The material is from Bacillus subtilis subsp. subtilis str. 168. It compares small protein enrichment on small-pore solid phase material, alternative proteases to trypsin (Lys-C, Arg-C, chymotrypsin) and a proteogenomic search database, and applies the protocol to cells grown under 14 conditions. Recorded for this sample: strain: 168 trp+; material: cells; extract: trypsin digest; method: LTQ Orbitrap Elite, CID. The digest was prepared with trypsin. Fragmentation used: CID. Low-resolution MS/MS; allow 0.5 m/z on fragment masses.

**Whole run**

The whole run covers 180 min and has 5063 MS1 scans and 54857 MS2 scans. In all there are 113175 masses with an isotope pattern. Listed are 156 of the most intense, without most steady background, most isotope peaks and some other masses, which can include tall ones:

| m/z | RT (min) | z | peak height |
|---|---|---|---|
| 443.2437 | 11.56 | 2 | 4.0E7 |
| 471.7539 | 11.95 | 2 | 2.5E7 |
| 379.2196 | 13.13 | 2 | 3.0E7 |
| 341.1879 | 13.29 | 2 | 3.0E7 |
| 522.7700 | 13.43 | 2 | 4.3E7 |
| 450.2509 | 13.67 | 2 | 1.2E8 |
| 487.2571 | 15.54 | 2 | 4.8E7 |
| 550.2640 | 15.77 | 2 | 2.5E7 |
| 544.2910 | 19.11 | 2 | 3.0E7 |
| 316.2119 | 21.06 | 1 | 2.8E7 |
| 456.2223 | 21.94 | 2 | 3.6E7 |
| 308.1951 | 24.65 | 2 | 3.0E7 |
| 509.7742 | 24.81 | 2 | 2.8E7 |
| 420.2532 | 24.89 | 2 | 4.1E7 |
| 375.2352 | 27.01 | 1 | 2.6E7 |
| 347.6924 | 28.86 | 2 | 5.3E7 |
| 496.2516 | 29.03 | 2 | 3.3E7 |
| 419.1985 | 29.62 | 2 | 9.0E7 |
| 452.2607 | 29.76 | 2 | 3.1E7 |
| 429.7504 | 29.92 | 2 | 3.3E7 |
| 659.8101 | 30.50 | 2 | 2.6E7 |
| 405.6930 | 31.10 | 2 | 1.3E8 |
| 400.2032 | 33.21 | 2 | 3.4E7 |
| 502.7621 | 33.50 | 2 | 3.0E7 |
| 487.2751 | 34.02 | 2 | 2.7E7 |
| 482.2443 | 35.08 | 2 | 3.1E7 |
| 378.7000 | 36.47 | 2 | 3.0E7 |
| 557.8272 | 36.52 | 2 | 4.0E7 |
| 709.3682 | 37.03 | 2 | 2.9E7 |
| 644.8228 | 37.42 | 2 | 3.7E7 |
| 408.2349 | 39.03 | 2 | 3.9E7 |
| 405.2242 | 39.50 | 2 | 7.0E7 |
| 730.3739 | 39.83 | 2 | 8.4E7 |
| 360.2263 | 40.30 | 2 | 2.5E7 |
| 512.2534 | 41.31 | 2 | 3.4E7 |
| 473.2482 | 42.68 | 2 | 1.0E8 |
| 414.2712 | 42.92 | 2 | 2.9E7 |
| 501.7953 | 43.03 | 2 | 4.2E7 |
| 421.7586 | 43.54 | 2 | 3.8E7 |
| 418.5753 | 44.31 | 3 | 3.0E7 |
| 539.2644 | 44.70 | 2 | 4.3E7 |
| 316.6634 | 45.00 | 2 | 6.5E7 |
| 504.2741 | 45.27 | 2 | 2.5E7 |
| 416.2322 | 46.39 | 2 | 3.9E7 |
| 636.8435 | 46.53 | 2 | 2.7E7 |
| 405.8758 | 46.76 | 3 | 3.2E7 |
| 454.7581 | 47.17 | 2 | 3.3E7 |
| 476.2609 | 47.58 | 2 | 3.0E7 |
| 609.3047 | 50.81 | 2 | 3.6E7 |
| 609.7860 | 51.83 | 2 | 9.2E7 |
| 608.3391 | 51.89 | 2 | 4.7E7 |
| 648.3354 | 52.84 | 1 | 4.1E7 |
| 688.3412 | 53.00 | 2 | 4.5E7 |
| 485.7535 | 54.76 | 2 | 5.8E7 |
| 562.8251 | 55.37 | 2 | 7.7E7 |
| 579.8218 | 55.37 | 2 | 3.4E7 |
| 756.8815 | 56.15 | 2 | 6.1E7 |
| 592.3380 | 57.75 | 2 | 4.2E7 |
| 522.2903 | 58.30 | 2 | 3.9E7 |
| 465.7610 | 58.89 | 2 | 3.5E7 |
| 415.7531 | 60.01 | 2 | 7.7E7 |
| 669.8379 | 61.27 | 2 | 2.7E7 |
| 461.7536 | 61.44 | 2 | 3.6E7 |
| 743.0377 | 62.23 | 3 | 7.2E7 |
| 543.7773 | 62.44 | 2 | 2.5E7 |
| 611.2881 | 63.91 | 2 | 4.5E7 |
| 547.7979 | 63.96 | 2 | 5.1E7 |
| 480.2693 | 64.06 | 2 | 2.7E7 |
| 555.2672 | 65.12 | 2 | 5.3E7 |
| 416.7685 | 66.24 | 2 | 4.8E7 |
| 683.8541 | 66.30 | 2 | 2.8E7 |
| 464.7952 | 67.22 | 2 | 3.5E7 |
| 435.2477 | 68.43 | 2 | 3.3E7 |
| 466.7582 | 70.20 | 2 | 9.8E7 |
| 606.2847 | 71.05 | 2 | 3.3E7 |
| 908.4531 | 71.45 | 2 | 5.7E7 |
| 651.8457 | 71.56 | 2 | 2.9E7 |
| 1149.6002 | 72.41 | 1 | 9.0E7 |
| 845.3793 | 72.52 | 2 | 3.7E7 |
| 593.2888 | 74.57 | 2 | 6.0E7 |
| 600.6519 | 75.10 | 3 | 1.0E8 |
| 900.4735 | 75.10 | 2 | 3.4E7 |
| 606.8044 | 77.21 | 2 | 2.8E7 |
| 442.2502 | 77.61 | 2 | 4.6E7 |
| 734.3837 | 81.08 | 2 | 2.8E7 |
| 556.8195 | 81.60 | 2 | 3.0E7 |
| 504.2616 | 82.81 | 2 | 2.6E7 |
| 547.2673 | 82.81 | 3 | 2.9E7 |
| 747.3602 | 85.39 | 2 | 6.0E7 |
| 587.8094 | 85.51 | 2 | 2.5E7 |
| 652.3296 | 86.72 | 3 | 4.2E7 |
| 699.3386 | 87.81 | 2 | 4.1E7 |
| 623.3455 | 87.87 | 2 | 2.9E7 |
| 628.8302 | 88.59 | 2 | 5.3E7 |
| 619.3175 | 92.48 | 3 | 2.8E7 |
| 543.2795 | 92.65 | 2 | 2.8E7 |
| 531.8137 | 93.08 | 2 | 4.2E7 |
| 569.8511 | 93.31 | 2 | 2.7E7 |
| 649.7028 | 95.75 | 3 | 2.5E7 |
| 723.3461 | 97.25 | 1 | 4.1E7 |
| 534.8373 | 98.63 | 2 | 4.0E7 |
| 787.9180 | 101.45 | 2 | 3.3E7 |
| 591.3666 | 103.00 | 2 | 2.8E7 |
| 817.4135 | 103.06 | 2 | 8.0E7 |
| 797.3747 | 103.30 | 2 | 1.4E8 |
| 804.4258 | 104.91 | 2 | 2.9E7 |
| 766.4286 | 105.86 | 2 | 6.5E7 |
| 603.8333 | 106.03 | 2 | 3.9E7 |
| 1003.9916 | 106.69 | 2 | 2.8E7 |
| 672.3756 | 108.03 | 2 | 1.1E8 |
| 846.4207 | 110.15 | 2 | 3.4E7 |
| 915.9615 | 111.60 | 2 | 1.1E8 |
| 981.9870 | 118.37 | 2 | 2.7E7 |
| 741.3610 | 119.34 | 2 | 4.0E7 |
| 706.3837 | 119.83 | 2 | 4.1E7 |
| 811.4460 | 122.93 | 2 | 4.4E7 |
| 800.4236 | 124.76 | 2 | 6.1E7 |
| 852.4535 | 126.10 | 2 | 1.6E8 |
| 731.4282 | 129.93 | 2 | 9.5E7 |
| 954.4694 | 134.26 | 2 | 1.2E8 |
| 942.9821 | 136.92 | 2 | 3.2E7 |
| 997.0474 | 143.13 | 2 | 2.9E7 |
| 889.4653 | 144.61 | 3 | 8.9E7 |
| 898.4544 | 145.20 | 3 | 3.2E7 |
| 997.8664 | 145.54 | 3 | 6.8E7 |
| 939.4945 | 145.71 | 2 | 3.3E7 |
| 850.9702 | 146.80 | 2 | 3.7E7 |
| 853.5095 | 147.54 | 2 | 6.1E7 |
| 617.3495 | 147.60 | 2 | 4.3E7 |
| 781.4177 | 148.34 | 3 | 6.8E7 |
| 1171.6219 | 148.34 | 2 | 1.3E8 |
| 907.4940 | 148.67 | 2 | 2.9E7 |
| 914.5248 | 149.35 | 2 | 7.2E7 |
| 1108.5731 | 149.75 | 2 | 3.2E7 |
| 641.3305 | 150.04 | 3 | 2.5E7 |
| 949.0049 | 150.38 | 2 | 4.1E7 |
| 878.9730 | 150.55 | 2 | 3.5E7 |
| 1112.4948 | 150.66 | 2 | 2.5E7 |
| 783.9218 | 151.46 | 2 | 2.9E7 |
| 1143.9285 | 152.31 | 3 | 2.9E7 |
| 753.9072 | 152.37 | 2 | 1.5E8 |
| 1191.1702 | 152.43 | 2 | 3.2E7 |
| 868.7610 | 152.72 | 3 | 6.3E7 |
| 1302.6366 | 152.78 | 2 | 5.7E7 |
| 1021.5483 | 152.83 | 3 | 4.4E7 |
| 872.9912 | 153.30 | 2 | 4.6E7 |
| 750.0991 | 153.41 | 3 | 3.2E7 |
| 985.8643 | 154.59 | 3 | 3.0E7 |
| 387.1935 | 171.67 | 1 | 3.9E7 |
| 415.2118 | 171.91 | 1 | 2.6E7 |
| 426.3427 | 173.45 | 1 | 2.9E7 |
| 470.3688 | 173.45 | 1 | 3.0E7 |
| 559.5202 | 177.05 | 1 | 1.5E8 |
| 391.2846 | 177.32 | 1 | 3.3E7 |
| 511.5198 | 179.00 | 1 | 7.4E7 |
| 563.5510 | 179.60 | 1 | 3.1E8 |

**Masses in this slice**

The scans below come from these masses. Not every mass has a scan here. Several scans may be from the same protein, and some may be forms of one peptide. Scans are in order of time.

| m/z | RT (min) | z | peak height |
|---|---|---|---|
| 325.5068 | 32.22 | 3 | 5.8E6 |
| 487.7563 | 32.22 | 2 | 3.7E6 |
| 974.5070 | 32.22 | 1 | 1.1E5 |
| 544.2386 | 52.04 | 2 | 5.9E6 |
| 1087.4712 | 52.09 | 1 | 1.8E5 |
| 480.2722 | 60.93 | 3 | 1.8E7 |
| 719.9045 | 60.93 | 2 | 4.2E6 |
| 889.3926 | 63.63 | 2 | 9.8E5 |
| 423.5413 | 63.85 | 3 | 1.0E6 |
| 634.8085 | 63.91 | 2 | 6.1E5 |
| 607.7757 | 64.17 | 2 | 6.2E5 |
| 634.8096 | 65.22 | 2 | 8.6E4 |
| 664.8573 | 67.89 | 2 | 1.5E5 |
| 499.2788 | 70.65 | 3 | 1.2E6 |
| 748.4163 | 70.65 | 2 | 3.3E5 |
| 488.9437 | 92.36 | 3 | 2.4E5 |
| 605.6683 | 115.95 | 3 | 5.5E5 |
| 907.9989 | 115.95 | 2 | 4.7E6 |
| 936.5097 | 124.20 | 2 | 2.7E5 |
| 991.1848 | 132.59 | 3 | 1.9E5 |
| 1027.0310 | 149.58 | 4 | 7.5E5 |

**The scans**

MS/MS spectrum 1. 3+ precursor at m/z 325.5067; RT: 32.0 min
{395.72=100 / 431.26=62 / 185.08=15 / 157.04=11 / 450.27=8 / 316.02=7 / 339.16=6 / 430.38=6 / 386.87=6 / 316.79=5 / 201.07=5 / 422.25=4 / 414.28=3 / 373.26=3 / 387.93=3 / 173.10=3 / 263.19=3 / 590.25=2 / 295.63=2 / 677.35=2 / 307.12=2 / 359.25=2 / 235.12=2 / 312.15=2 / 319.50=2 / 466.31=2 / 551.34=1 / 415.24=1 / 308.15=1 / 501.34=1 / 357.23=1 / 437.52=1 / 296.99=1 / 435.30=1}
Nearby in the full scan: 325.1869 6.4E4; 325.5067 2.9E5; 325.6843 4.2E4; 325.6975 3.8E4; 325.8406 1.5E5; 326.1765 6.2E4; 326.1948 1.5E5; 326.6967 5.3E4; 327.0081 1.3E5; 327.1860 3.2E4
Annotated peaks:
* 395.72 = y6²⁺
* 431.26 = y7²⁺
* 185.08 = b2
* 157.04 = a2 or y1-H2O
* 339.16 = y5²⁺
* 590.25 = y4
* 295.63 = y4²⁺
* 677.35 = y5
ID: IALSYDHR
Conf.: 99%
From: Dihydrolipoyllysine-residue succinyltransferase component of 2-oxoglutarate dehydrogenase complex (odhB, P16263)

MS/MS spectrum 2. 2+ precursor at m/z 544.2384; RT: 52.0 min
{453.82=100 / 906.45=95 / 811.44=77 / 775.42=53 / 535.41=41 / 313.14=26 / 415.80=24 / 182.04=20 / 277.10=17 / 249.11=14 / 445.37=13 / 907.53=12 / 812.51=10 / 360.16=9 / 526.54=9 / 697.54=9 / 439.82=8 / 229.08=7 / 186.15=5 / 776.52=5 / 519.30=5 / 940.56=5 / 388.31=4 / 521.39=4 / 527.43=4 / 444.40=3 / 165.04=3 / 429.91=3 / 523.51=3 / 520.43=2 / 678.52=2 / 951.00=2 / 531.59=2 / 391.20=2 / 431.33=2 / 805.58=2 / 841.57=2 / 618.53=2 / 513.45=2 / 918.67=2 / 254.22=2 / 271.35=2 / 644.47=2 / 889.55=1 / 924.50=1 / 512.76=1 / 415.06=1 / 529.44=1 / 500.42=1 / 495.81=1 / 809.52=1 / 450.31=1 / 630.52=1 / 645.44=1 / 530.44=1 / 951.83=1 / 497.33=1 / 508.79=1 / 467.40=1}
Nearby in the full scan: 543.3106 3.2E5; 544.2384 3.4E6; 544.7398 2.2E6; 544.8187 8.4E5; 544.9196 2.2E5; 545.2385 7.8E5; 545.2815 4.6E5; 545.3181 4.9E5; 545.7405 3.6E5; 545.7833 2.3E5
Annotated peaks:
* 453.82 = b7²⁺
* 906.45 = b7
* 811.44 = y6
* 775.42 = b6
* 535.41 = precursor-H2O²⁺
* 313.14 = y2
* 182.04 = y1
* 277.10 = b2
* 249.11 = a2
* 907.53 = b7 iso1
* 812.51 = y6 iso1
* 697.54 = y5
* 776.52 = b6 iso1
* 519.30 = a4
* 940.56 = y7
* 388.31 = b6²⁺
* 444.40 = y3
* 165.04 = y1-NH3
ID: FENRPMMY
Conf.: 99%
From: Dihydrolipoyllysine-residue succinyltransferase component of 2-oxoglutarate dehydrogenase complex (odhB, P16263)

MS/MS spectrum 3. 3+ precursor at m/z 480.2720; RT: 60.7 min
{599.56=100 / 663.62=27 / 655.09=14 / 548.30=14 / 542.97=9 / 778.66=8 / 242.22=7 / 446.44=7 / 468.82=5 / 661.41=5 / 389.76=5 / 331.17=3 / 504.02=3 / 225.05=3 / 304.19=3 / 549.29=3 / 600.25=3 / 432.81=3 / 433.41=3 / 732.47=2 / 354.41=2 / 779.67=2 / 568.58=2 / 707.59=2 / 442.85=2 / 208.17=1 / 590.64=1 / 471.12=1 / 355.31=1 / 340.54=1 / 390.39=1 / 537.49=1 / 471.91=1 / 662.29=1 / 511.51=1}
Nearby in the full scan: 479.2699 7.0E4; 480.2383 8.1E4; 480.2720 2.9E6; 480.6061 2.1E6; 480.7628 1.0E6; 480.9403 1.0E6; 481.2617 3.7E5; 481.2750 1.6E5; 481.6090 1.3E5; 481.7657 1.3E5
Annotated peaks:
* 599.56 = y10²⁺
* 663.62 = y11²⁺
* 655.09 = y11-NH3²⁺
* 548.30 = y4
* 542.97 = y9²⁺
* 778.66 = b7
* 242.22 = b2
* 446.44 = b8²⁺
* 661.41 = y5
* 389.76 = b7²⁺
* 331.17 = y5²⁺
* 504.02 = b9²⁺
* 304.19 = y2
* 549.29 = y4 iso1
* 433.41 = y3
* 732.47 = y6
* 354.41 = b6²⁺
* 779.67 = b7 iso1
* 707.59 = b6
* 662.29 = y5 iso1
ID: IQLRPVAIDEER
Conf.: 99%
From: Dihydrolipoyllysine-residue succinyltransferase component of 2-oxoglutarate dehydrogenase complex (odhB, P16263)

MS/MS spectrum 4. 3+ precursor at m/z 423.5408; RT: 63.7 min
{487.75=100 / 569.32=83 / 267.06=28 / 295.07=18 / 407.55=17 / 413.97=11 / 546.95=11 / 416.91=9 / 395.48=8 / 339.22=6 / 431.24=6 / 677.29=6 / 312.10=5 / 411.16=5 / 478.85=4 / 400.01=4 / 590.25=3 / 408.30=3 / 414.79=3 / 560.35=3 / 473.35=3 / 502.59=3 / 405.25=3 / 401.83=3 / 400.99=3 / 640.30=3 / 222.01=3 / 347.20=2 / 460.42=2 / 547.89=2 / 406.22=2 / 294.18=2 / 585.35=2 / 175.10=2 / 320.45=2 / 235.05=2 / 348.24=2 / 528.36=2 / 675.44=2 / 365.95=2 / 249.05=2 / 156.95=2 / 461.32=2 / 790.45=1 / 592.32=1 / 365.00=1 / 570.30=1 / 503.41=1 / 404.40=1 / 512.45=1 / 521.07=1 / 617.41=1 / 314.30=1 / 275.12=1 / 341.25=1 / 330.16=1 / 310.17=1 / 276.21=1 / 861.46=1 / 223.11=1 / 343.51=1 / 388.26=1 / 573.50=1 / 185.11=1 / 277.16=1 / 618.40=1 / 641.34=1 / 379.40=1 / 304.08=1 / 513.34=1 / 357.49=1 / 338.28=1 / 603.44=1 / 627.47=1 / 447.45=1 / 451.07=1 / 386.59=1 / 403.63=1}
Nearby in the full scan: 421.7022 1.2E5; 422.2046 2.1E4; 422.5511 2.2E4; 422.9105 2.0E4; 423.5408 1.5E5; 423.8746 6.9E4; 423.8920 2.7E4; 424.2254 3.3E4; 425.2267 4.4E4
Against scan 1, the neutral mass is about 294.10 Da heavier. The peaks in common include that scan's y4, y5, y5²⁺ and y7²⁺.
Annotated peaks:
* 487.75 = y8²⁺
* 569.32 = y9²⁺
* 267.06 = a2
* 295.07 = b2
* 339.22 = y5²⁺
* 431.24 = y7²⁺
* 677.29 = y5
* 312.10 = y2
* 478.85 = y8-H2O²⁺
* 590.25 = y4
* 408.30 = b3
* 560.35 = y9-H2O²⁺
ID: MYIALSYDHR
Conf.: 99%
From: Dihydrolipoyllysine-residue succinyltransferase component of 2-oxoglutarate dehydrogenase complex (odhB, P16263)

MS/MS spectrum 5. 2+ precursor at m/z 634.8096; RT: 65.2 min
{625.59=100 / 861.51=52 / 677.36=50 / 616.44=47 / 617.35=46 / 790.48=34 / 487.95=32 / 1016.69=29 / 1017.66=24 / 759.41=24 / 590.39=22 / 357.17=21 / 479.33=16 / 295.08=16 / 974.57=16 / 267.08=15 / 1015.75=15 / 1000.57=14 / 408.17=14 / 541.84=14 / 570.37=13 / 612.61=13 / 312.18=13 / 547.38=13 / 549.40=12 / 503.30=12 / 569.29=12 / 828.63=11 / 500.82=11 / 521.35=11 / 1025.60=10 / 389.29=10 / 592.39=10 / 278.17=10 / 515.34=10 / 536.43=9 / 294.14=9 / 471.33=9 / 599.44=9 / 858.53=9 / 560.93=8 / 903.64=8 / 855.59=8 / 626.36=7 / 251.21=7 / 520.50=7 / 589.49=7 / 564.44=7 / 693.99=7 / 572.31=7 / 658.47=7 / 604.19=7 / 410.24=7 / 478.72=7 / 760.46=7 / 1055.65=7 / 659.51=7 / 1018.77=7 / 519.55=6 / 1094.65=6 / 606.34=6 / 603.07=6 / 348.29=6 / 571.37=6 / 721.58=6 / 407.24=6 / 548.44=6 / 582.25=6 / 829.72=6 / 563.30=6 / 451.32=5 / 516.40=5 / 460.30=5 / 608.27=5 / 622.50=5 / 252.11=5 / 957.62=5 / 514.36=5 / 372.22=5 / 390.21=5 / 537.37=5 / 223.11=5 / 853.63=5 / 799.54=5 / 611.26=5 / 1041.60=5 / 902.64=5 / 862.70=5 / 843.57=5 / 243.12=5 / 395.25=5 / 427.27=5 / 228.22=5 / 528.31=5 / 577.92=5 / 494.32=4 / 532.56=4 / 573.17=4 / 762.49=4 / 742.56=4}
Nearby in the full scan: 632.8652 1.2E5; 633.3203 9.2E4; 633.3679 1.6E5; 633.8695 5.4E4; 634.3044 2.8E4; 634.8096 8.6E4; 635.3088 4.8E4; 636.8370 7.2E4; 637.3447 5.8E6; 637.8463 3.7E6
The same neutral mass as scan 4, in a different charge state. The peaks in common include scan 4's b2, b3, y2, y4, y5, y8²⁺ and y9²⁺.
Annotated peaks:
* 625.59 = precursor-H2O²⁺
* 861.51 = y7
* 677.36 = y5
* 790.48 = y6
* 487.95 = y8²⁺
* 590.39 = y4
* 479.33 = b4
* 295.08 = b2
* 974.57 = y8
* 267.08 = a2
* 408.17 = b3
* 312.18 = y2
* 569.29 = y9²⁺
* 592.39 = b5
* 294.14 = y2-H2O
* 572.31 = y4-H2O
* 410.24 = y3-NH3
* 1094.65 = b9
* 451.32 = a4
* 862.70 = y7 iso1
* 427.27 = y3
ID: MYIALSYDHR
Conf.: 99%
From: Dihydrolipoyllysine-residue succinyltransferase component of 2-oxoglutarate dehydrogenase complex (odhB, P16263)

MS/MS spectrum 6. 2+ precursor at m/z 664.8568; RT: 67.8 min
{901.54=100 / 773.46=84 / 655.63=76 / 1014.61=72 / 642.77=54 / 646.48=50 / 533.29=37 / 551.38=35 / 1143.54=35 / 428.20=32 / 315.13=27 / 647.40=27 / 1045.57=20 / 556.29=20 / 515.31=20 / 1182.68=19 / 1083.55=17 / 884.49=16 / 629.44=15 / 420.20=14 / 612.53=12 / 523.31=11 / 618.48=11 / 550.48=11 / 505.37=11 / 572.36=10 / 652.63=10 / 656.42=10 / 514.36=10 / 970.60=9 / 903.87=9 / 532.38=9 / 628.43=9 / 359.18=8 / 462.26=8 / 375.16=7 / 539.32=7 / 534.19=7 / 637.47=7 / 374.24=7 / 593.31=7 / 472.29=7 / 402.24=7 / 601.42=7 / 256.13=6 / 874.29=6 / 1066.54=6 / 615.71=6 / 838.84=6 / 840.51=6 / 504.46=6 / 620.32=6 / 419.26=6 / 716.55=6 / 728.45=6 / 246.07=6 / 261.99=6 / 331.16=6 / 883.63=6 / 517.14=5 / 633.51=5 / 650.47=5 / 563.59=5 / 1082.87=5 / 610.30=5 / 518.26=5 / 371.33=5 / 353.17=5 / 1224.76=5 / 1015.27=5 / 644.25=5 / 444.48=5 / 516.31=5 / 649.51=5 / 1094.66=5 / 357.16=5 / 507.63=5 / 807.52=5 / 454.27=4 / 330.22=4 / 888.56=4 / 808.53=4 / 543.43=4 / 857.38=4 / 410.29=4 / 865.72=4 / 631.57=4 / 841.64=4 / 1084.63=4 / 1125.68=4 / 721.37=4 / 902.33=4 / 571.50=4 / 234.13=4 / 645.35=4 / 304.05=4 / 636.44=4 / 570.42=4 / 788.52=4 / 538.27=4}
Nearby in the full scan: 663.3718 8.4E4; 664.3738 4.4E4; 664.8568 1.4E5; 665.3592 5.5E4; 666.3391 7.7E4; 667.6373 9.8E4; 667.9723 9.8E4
Annotated peaks:
* 901.54 = y8
* 773.46 = y7
* 655.63 = precursor-H2O²⁺
* 1014.61 = y9
* 1143.54 = y10
* 428.20 = b4
* 315.13 = b3
* 556.29 = b5
* 1182.68 = b11
* 1083.55 = b10
* 884.49 = y8-NH3
* 572.36 = y10²⁺
* 970.60 = b9
* 359.18 = y3 or y6²⁺
* 539.32 = b5-NH3
* 472.29 = y4
* 601.42 = y5
* 1066.54 = b10-NH3
* 728.45 = b7
* 857.38 = b8
* 410.29 = b4-H2O
* 1084.63 = b10 iso1
* 1125.68 = y10-H2O
* 538.27 = b5-H2O
ID: NAEIQGDELIVK
Conf.: 99%
From: Dihydrolipoyllysine-residue succinyltransferase component of 2-oxoglutarate dehydrogenase complex (odhB, P16263)

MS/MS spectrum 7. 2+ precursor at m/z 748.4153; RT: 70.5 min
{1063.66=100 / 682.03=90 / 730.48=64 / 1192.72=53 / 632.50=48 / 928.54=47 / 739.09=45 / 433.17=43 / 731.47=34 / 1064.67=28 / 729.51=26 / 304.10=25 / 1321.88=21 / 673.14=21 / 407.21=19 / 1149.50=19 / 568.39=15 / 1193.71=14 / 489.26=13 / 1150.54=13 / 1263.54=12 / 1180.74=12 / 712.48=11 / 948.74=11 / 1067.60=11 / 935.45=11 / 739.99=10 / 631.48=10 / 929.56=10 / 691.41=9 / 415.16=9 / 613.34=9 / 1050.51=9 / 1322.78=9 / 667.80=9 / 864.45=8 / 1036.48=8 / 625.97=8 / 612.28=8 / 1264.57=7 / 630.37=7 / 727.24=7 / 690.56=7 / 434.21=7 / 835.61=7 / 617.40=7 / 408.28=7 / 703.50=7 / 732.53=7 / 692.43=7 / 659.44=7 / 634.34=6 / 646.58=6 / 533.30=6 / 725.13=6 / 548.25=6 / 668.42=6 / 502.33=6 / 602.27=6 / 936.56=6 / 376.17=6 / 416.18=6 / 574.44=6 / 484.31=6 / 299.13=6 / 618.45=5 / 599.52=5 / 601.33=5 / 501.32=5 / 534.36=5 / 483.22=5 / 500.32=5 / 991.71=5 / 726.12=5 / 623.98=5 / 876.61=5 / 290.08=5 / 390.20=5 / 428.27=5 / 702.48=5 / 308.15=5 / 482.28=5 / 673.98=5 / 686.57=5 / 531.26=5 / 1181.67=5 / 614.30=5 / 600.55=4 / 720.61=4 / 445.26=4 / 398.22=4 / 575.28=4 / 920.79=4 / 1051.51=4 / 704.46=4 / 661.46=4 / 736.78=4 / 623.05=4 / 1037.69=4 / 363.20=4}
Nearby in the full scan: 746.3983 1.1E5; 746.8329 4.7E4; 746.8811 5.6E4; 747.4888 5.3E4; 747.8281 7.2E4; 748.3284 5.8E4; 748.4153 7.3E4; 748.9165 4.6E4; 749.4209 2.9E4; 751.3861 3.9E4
Relative to scan 3, this peptide measures about 57.02 Da heavier. Recurring here: scan 3's y2, y3 and y4. Shifted by that mass: that scan's b2 to 299.13, b7 to 835.61.
Annotated peaks:
* 1063.66 = b9
* 1192.72 = b10
* 928.54 = y8
* 739.09 = precursor-H2O²⁺
* 433.17 = y3
* 1064.67 = b9 iso1
* 304.10 = y2
* 1321.88 = b11
* 407.21 = y7-H2O²⁺
* 568.39 = b4
* 1193.71 = b10 iso1
* 1180.74 = y10-NH3
* 948.74 = b8
* 1067.60 = y9-NH3
* 929.56 = y8 iso1
* 415.16 = y3-H2O
* 1322.78 = b11 iso1
* 434.21 = y3 iso1
* 835.61 = b7
* 548.25 = y4
* 299.13 = b2
* 531.26 = y4-NH3
* 1181.67 = y10-NH3 iso1
ID: [+57.0215]-IQLRPVAIDEER
Conf.: 50%
From: Dihydrolipoyllysine-residue succinyltransferase component of 2-oxoglutarate dehydrogenase complex (odhB, P16263), if the peptide is right

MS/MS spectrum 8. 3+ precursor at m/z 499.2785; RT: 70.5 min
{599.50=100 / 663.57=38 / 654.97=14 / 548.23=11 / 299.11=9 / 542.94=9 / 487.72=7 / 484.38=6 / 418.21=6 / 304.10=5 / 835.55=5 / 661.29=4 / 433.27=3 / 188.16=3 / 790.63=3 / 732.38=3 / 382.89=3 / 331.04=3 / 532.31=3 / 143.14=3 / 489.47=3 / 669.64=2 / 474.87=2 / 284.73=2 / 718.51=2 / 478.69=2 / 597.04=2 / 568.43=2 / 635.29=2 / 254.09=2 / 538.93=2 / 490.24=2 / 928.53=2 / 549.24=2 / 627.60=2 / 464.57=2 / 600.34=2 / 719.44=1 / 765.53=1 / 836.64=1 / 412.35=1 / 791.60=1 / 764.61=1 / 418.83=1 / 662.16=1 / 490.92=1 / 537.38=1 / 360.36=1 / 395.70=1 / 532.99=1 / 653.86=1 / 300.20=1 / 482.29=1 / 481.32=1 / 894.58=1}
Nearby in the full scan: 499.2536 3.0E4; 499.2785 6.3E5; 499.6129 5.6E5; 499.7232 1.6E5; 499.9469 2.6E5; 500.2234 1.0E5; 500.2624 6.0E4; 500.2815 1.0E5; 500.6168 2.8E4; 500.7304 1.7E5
Compared with scan 3, the neutral mass is about 57.02 Da heavier. Recurring here: scan 3's y2, y3, y4, y5, y6, y9²⁺, y10²⁺ and y11²⁺. Shifted by that mass, divided by the ion's charge: that scan's b2 to 299.11, b6²⁺ to 382.89, b7 to 835.55, b7²⁺ to 418.21, b8²⁺ to 474.87.
Annotated peaks:
* 599.50 = y10²⁺
* 663.57 = y11²⁺
* 548.23 = y4
* 299.11 = b2
* 542.94 = y9²⁺
* 418.21 = b7²⁺
* 304.10 = y2
* 835.55 = b7
* 661.29 = y5
* 433.27 = y3
* 732.38 = y6
* 382.89 = b6²⁺
* 532.31 = b9²⁺
* 143.14 = a1
* 474.87 = b8²⁺
* 284.73 = b4²⁺
* 597.04 = b10²⁺
* 568.43 = b4
* 549.24 = y4 iso1
* 836.64 = b7 iso1
* 662.16 = y5 iso1
ID: [+57.0215]-IQLRPVAIDEER
Conf.: 85%
From: Dihydrolipoyllysine-residue succinyltransferase component of 2-oxoglutarate dehydrogenase complex (odhB, P16263)

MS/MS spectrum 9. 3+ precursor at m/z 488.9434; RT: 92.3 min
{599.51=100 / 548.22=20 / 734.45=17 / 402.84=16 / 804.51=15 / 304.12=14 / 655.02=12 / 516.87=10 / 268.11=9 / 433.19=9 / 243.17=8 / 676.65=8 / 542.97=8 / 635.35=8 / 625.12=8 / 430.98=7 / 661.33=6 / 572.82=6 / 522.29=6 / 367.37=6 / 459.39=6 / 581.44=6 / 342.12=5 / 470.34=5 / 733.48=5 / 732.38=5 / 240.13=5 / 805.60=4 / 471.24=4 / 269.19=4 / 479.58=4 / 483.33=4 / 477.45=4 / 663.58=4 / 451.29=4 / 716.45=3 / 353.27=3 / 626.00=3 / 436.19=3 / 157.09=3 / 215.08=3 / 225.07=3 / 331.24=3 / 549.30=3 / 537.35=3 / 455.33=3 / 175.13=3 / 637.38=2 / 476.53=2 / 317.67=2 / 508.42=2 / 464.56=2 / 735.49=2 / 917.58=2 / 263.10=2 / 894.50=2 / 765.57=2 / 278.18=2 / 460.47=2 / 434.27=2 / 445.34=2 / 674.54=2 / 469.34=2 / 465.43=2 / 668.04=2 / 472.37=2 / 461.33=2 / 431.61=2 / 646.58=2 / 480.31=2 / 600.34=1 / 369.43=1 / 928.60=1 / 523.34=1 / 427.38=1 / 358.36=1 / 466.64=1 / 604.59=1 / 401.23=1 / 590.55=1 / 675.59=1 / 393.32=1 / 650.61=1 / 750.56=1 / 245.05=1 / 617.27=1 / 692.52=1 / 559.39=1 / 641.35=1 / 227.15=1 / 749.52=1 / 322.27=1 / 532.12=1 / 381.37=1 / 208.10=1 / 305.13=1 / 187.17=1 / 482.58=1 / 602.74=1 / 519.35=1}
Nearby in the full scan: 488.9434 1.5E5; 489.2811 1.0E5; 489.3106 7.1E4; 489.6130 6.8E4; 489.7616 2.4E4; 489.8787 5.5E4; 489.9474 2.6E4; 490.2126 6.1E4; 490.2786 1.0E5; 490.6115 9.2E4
Compared with scan 3, the neutral mass is about 26.01 Da heavier. The peaks in common include scan 3's y2, y3, y4, y5, y6, y9²⁺ and y10²⁺. Moved by the same mass, divided by the ion's charge: that scan's b2 to 268.11, b6 to 733.48, b7 to 804.51, b7²⁺ to 402.84, b8²⁺ to 459.39.
Annotated peaks:
* 599.51 = y10²⁺
* 548.22 = y4
* 402.84 = b7²⁺
* 804.51 = b7
* 304.12 = y2
* 516.87 = b9²⁺
* 268.11 = b2
* 433.19 = y3
* 542.97 = y9²⁺
* 661.33 = y5
* 459.39 = b8²⁺
* 581.44 = b10²⁺
* 733.48 = b6
* 732.38 = y6
* 240.13 = a2
* 805.60 = b7 iso1
* 716.45 = b6-NH3
* 353.27 = a3
* 157.09 = y1-H2O
* 549.30 = y4 iso1
* 537.35 = b4
* 175.13 = y1
* 917.58 = b8
* 434.27 = y3 iso1
ID: [+26.0157]-IQLRPVAIDEER
Conf.: 85%
From: Dihydrolipoyllysine-residue succinyltransferase component of 2-oxoglutarate dehydrogenase complex (odhB, P16263)

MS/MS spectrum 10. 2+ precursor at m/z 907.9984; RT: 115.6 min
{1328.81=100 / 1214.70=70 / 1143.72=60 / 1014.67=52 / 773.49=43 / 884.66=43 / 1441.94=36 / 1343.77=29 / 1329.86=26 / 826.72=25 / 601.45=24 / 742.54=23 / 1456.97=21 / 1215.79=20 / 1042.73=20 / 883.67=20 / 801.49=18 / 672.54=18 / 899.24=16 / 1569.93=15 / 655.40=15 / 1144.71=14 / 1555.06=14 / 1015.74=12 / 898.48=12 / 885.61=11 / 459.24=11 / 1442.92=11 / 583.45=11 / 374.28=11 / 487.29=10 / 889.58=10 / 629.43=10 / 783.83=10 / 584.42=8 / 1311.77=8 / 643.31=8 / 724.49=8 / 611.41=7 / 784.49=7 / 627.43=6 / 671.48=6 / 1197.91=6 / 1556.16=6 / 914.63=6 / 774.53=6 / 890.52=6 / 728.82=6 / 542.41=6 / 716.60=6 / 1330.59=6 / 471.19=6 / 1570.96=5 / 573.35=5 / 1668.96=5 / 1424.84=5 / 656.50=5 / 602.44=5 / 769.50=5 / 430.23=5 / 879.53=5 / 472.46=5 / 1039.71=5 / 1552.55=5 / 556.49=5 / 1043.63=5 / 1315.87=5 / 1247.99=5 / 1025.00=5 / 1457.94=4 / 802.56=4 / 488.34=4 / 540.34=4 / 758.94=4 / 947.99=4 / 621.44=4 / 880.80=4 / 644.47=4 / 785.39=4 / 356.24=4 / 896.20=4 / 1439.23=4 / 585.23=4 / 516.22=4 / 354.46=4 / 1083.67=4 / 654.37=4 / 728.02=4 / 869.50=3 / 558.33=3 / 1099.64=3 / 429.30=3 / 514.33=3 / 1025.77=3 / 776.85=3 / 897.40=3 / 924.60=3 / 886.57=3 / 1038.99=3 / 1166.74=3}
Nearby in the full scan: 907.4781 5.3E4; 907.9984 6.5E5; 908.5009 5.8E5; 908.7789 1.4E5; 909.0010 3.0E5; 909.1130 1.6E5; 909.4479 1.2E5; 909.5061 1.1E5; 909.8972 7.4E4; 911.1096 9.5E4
Against scan 6, the neutral mass is about 486.28 Da heavier. The peaks in common include that scan's y4, y7, y9 and y10. Moved by the same mass: that scan's b3 to 801.49 (b7 here), b4 to 914.63 (b8 here), b5 to 1042.73 (b9 here), b8 to 1343.77 (b12 here), b9 to 1456.97 (b13 here).
Annotated peaks:
* 1328.81 = y12
* 1214.70 = y11 or b11
* 1143.72 = y10
* 1014.67 = y9
* 773.49 = y7
* 1441.94 = y13
* 1343.77 = b12
* 1329.86 = y12 iso1
* 826.72 = y15²⁺
* 601.45 = b5 or y5
* 1456.97 = b13
* 1042.73 = b9
* 883.67 = y8-H2O
* 801.49 = b7
* 672.54 = b6
* 899.24 = precursor-H2O²⁺
* 1569.93 = b14
* 655.40 = b6-NH3
* 1144.71 = y10 iso1
* 1555.06 = y14
* 1015.74 = y9 iso1
* 1442.92 = y13 iso1
* 583.45 = b5-H2O or y5-H2O
* 374.28 = b3
* 487.29 = b4
* 1311.77 = y12-NH3
* 784.49 = b7-NH3
* 1556.16 = y14 iso1
* 914.63 = b8
* 774.53 = y7 iso1
* 716.60 = y6
* 1570.96 = b14 iso1
* 573.35 = a5
* 1668.96 = b15
* 1424.84 = y13-NH3
* 656.50 = b6-NH3 iso1
* 472.46 = y4
* 1043.63 = b9 iso1
* 1457.94 = b13 iso1
* 802.56 = b7 iso1
* 488.34 = b4 iso1
* 785.39 = b7-NH3 iso1
* 356.24 = b3-H2O
* 654.37 = b6-H2O
* 1099.64 = b10
ID: YPLLNAEIQGDELIVK
Conf.: 99%
From: Dihydrolipoyllysine-residue succinyltransferase component of 2-oxoglutarate dehydrogenase complex (odhB, P16263)

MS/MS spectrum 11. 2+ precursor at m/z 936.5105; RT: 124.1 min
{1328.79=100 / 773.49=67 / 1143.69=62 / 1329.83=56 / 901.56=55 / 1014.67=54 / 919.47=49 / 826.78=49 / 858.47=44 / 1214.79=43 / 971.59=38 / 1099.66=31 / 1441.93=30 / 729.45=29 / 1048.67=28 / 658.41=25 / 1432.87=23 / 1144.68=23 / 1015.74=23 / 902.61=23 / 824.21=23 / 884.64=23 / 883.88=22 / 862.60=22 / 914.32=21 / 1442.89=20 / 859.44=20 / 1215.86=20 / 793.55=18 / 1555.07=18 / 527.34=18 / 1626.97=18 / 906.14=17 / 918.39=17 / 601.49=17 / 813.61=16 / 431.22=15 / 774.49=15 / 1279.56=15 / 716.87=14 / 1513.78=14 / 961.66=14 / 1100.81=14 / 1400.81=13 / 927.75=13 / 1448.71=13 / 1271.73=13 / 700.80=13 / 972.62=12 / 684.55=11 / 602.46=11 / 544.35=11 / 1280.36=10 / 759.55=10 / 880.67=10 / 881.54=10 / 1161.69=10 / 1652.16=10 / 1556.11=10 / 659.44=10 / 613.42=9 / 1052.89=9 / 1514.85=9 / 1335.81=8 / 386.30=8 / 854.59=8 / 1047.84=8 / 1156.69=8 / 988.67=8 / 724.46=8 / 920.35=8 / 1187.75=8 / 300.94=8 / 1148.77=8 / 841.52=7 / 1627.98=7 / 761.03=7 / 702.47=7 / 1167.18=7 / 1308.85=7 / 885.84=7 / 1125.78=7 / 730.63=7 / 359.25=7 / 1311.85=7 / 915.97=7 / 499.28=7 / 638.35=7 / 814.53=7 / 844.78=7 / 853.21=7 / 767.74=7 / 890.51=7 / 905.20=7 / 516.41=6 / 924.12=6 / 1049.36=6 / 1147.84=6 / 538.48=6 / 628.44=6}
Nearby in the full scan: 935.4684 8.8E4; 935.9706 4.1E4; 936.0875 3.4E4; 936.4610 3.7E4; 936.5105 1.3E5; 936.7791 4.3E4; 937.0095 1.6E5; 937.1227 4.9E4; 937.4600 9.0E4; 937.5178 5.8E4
Compared with scan 10, the neutral mass is about 57.02 Da heavier. The peaks in common include that scan's y7, y9, y10, y12, y13, y14 and y15²⁺. Moved by the same mass: scan 10's b3 to 431.22, b4 to 544.35, b6 to 729.45, b7 to 858.47, b8 to 971.59.
Annotated peaks:
* 1328.79 = y12
* 773.49 = y7
* 1143.69 = y10
* 1329.83 = y12 iso1
* 901.56 = y8
* 1014.67 = y9
* 826.78 = y15²⁺
* 858.47 = b7
* 1214.79 = y11
* 971.59 = b8
* 1099.66 = b9
* 1441.93 = y13
* 729.45 = b6
* 658.41 = b5
* 1144.68 = y10 iso1
* 1015.74 = y9 iso1
* 902.61 = y8 iso1
* 1442.89 = y13 iso1
* 859.44 = b7 iso1
* 1215.86 = y11 iso1
* 1555.07 = y14
* 1626.97 = b14
* 601.49 = y5
* 431.22 = b3
* 774.49 = y7 iso1
* 1513.78 = b13
* 1100.81 = b9 iso1
* 1400.81 = b12
* 927.75 = precursor-H2O²⁺
* 1271.73 = b11
* 972.62 = b8 iso1
* 544.35 = b4
* 1556.11 = y14 iso1
* 659.44 = b5 iso1
* 1514.85 = b13 iso1
* 1156.69 = b10
* 841.52 = b7-NH3
* 1627.98 = b14 iso1
* 1125.78 = y10-H2O
* 730.63 = b6 iso1
* 359.25 = y3
* 1311.85 = y12-NH3
* 516.41 = a4
ID: [+57.0215]-YPLLNAEIQGDELIVK
Conf.: 90%
From: Dihydrolipoyllysine-residue succinyltransferase component of 2-oxoglutarate dehydrogenase complex (odhB, P16263)

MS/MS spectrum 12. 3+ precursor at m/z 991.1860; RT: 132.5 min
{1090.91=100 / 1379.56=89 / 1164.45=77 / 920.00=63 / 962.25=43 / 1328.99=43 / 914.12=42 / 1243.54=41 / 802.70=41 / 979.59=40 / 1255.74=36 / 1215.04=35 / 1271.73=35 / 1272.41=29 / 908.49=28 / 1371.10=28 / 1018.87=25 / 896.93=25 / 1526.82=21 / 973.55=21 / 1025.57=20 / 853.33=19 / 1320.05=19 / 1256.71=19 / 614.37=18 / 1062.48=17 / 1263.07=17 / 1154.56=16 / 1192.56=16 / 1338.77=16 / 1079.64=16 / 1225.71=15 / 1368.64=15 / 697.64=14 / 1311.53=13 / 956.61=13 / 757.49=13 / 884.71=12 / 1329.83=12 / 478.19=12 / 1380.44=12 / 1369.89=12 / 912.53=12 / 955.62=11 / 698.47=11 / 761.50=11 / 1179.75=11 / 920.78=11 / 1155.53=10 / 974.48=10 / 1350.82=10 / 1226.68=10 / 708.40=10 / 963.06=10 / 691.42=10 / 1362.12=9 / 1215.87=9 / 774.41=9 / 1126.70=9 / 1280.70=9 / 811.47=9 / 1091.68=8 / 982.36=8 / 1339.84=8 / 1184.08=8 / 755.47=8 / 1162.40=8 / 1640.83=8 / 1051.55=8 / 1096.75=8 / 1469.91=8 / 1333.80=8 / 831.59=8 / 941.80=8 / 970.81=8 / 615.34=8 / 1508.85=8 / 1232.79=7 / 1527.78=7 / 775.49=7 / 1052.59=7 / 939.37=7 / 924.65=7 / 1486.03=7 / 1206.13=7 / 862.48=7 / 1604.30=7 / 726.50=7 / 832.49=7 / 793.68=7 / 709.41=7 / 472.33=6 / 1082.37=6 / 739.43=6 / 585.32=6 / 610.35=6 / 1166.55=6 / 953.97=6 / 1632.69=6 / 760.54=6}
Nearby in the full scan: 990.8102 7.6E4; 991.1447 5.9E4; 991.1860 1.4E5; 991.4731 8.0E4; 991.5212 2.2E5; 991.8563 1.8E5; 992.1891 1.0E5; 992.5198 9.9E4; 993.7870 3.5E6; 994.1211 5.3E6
Annotated peaks:
* 1090.91 = y21²⁺
* 1379.56 = y27²⁺
* 1164.45 = y22²⁺
* 920.00 = y27³⁺
* 962.25 = y18²⁺
* 1328.99 = y26²⁺
* 1243.54 = y24²⁺
* 802.70 = y15²⁺
* 1215.04 = y23²⁺
* 1271.73 = y25²⁺
* 908.49 = a10
* 1018.87 = y19²⁺
* 896.93 = y17²⁺
* 853.33 = y16²⁺
* 1062.48 = y20²⁺ or y10-NH3
* 1079.64 = y10
* 1368.64 = b14
* 697.64 = y13²⁺
* 774.41 = b8-H2O
* 1280.70 = y12
* 982.36 = y9
* 755.47 = y7
* 472.33 = y4
* 585.32 = y5
* 1166.55 = y11
ID: TITNGGTFGSLMSTPILNSPQVGILGMHK
Conf.: 99%
From: Dihydrolipoyllysine-residue succinyltransferase component of 2-oxoglutarate dehydrogenase complex (odhB, P16263)

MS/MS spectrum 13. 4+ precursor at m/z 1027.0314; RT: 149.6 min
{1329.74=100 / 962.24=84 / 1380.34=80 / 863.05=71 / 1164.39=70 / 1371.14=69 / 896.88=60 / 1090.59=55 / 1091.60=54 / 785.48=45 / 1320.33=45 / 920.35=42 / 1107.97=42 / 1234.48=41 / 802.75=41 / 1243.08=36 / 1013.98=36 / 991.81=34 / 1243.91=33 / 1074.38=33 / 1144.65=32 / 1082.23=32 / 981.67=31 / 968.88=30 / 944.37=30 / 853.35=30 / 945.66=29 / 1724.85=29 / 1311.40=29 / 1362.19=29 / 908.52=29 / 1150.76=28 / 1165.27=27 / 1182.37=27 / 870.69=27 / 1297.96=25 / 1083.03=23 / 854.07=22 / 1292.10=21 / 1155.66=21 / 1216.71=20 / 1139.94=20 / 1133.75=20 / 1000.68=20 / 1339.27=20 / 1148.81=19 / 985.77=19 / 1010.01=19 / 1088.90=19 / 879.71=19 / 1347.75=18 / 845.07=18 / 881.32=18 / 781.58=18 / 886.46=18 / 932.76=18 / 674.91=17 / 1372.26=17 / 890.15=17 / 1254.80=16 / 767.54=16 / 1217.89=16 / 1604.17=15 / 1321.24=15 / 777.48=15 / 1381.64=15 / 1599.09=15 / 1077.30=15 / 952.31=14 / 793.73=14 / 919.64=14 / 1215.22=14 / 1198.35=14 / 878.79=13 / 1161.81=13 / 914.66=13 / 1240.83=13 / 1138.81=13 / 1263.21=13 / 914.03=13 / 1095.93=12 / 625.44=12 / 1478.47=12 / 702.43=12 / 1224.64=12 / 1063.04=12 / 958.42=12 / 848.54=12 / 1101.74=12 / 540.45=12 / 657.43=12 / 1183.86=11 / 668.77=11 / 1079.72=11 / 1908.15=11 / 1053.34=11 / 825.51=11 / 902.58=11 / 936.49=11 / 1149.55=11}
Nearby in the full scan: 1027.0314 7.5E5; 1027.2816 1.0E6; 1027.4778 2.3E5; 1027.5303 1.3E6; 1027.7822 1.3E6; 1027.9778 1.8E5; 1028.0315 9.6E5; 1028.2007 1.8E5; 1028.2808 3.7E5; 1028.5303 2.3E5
Compared with scan 12, the neutral mass is about 1133.56 Da heavier. Recurring here: that scan's y10, y15²⁺, y18²⁺, y21²⁺, y22²⁺, y24²⁺ and y27³⁺.
Annotated peaks:
* 962.24 = y18²⁺
* 1164.39 = y22²⁺
* 1090.59 = y21²⁺
* 785.48 = b7
* 920.35 = y27³⁺
* 1107.97 = y33³⁺
* 1234.48 = b12
* 802.75 = y15²⁺
* 1243.08 = y24²⁺
* 991.81 = y29³⁺ or b20²⁺
* 1724.85 = y34²⁺
* 1297.96 = y38³⁺
* 1216.71 = b12-H2O
* 1133.75 = b11
* 1088.90 = y32³⁺
* 1347.75 = b13
* 1217.89 = b12-H2O iso1
* 1604.17 = y31²⁺ or y15
* 540.45 = y10²⁺
* 657.43 = b6
* 1079.72 = y10
* 825.51 = b8-NH3
ID: LTLSELQGGSFTITN[+0.9840]GGTFGSLMSTPILNSPQVGILGMHK
Conf.: 55%
Runners-up: LTLSELQGGSFTITNGGTFGSLMSTPILN[+0.9840]SPQVGILGMHK 25%
The site of the modification is ambiguous.
From: Dihydrolipoyllysine-residue succinyltransferase component of 2-oxoglutarate dehydrogenase complex (odhB, P16263), if the peptide is right

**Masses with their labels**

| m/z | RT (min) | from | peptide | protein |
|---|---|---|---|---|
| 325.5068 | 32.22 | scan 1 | IALSYDHR | odhB |
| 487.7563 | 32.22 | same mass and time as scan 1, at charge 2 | IALSYDHR | odhB |
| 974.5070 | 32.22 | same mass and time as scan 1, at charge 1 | IALSYDHR | odhB |
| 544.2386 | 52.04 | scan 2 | FENRPMMY | odhB |
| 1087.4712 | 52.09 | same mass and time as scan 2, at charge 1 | FENRPMMY | odhB |
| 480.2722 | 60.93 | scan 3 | IQLRPVAIDEER | odhB |
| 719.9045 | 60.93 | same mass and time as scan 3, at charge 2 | IQLRPVAIDEER | odhB |
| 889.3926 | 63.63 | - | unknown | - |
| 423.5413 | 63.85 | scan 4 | MYIALSYDHR | odhB |
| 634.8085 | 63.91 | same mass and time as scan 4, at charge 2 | MYIALSYDHR | odhB |
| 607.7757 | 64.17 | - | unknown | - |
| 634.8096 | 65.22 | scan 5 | MYIALSYDHR | odhB |
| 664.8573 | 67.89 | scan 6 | NAEIQGDELIVK | odhB |
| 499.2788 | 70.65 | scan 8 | [+57.0215]-IQLRPVAIDEER | odhB |
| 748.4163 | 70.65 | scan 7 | [+57.0215]-IQLRPVAIDEER (uncertain) | odhB, if the peptide is right |
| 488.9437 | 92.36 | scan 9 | [+26.0157]-IQLRPVAIDEER | odhB |
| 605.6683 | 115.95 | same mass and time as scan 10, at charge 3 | YPLLNAEIQGDELIVK | odhB |
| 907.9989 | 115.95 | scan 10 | YPLLNAEIQGDELIVK | odhB |
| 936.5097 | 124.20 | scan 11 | [+57.0215]-YPLLNAEIQGDELIVK | odhB |
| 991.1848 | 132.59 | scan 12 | TITNGGTFGSLMSTPILNSPQVGILGMHK | odhB |
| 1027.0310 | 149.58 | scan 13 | LTLSELQGGSFTITN[+0.9840]GGTFGSLMSTPILNSPQVGILGMHK (uncertain) | odhB, if the peptide is right |

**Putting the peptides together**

- Scans 1, 2, 3, 4, 5, 6, 8, 9, 10, 11 and 12: 7 peptides of Dihydrolipoyllysine-residue succinyltransferase component of 2-oxoglutarate dehydrogenase complex (odhB, P16263). These scans cover residues 260-275 and 333-389 of its 417 residues. Scans 7 and 13 may belong here too.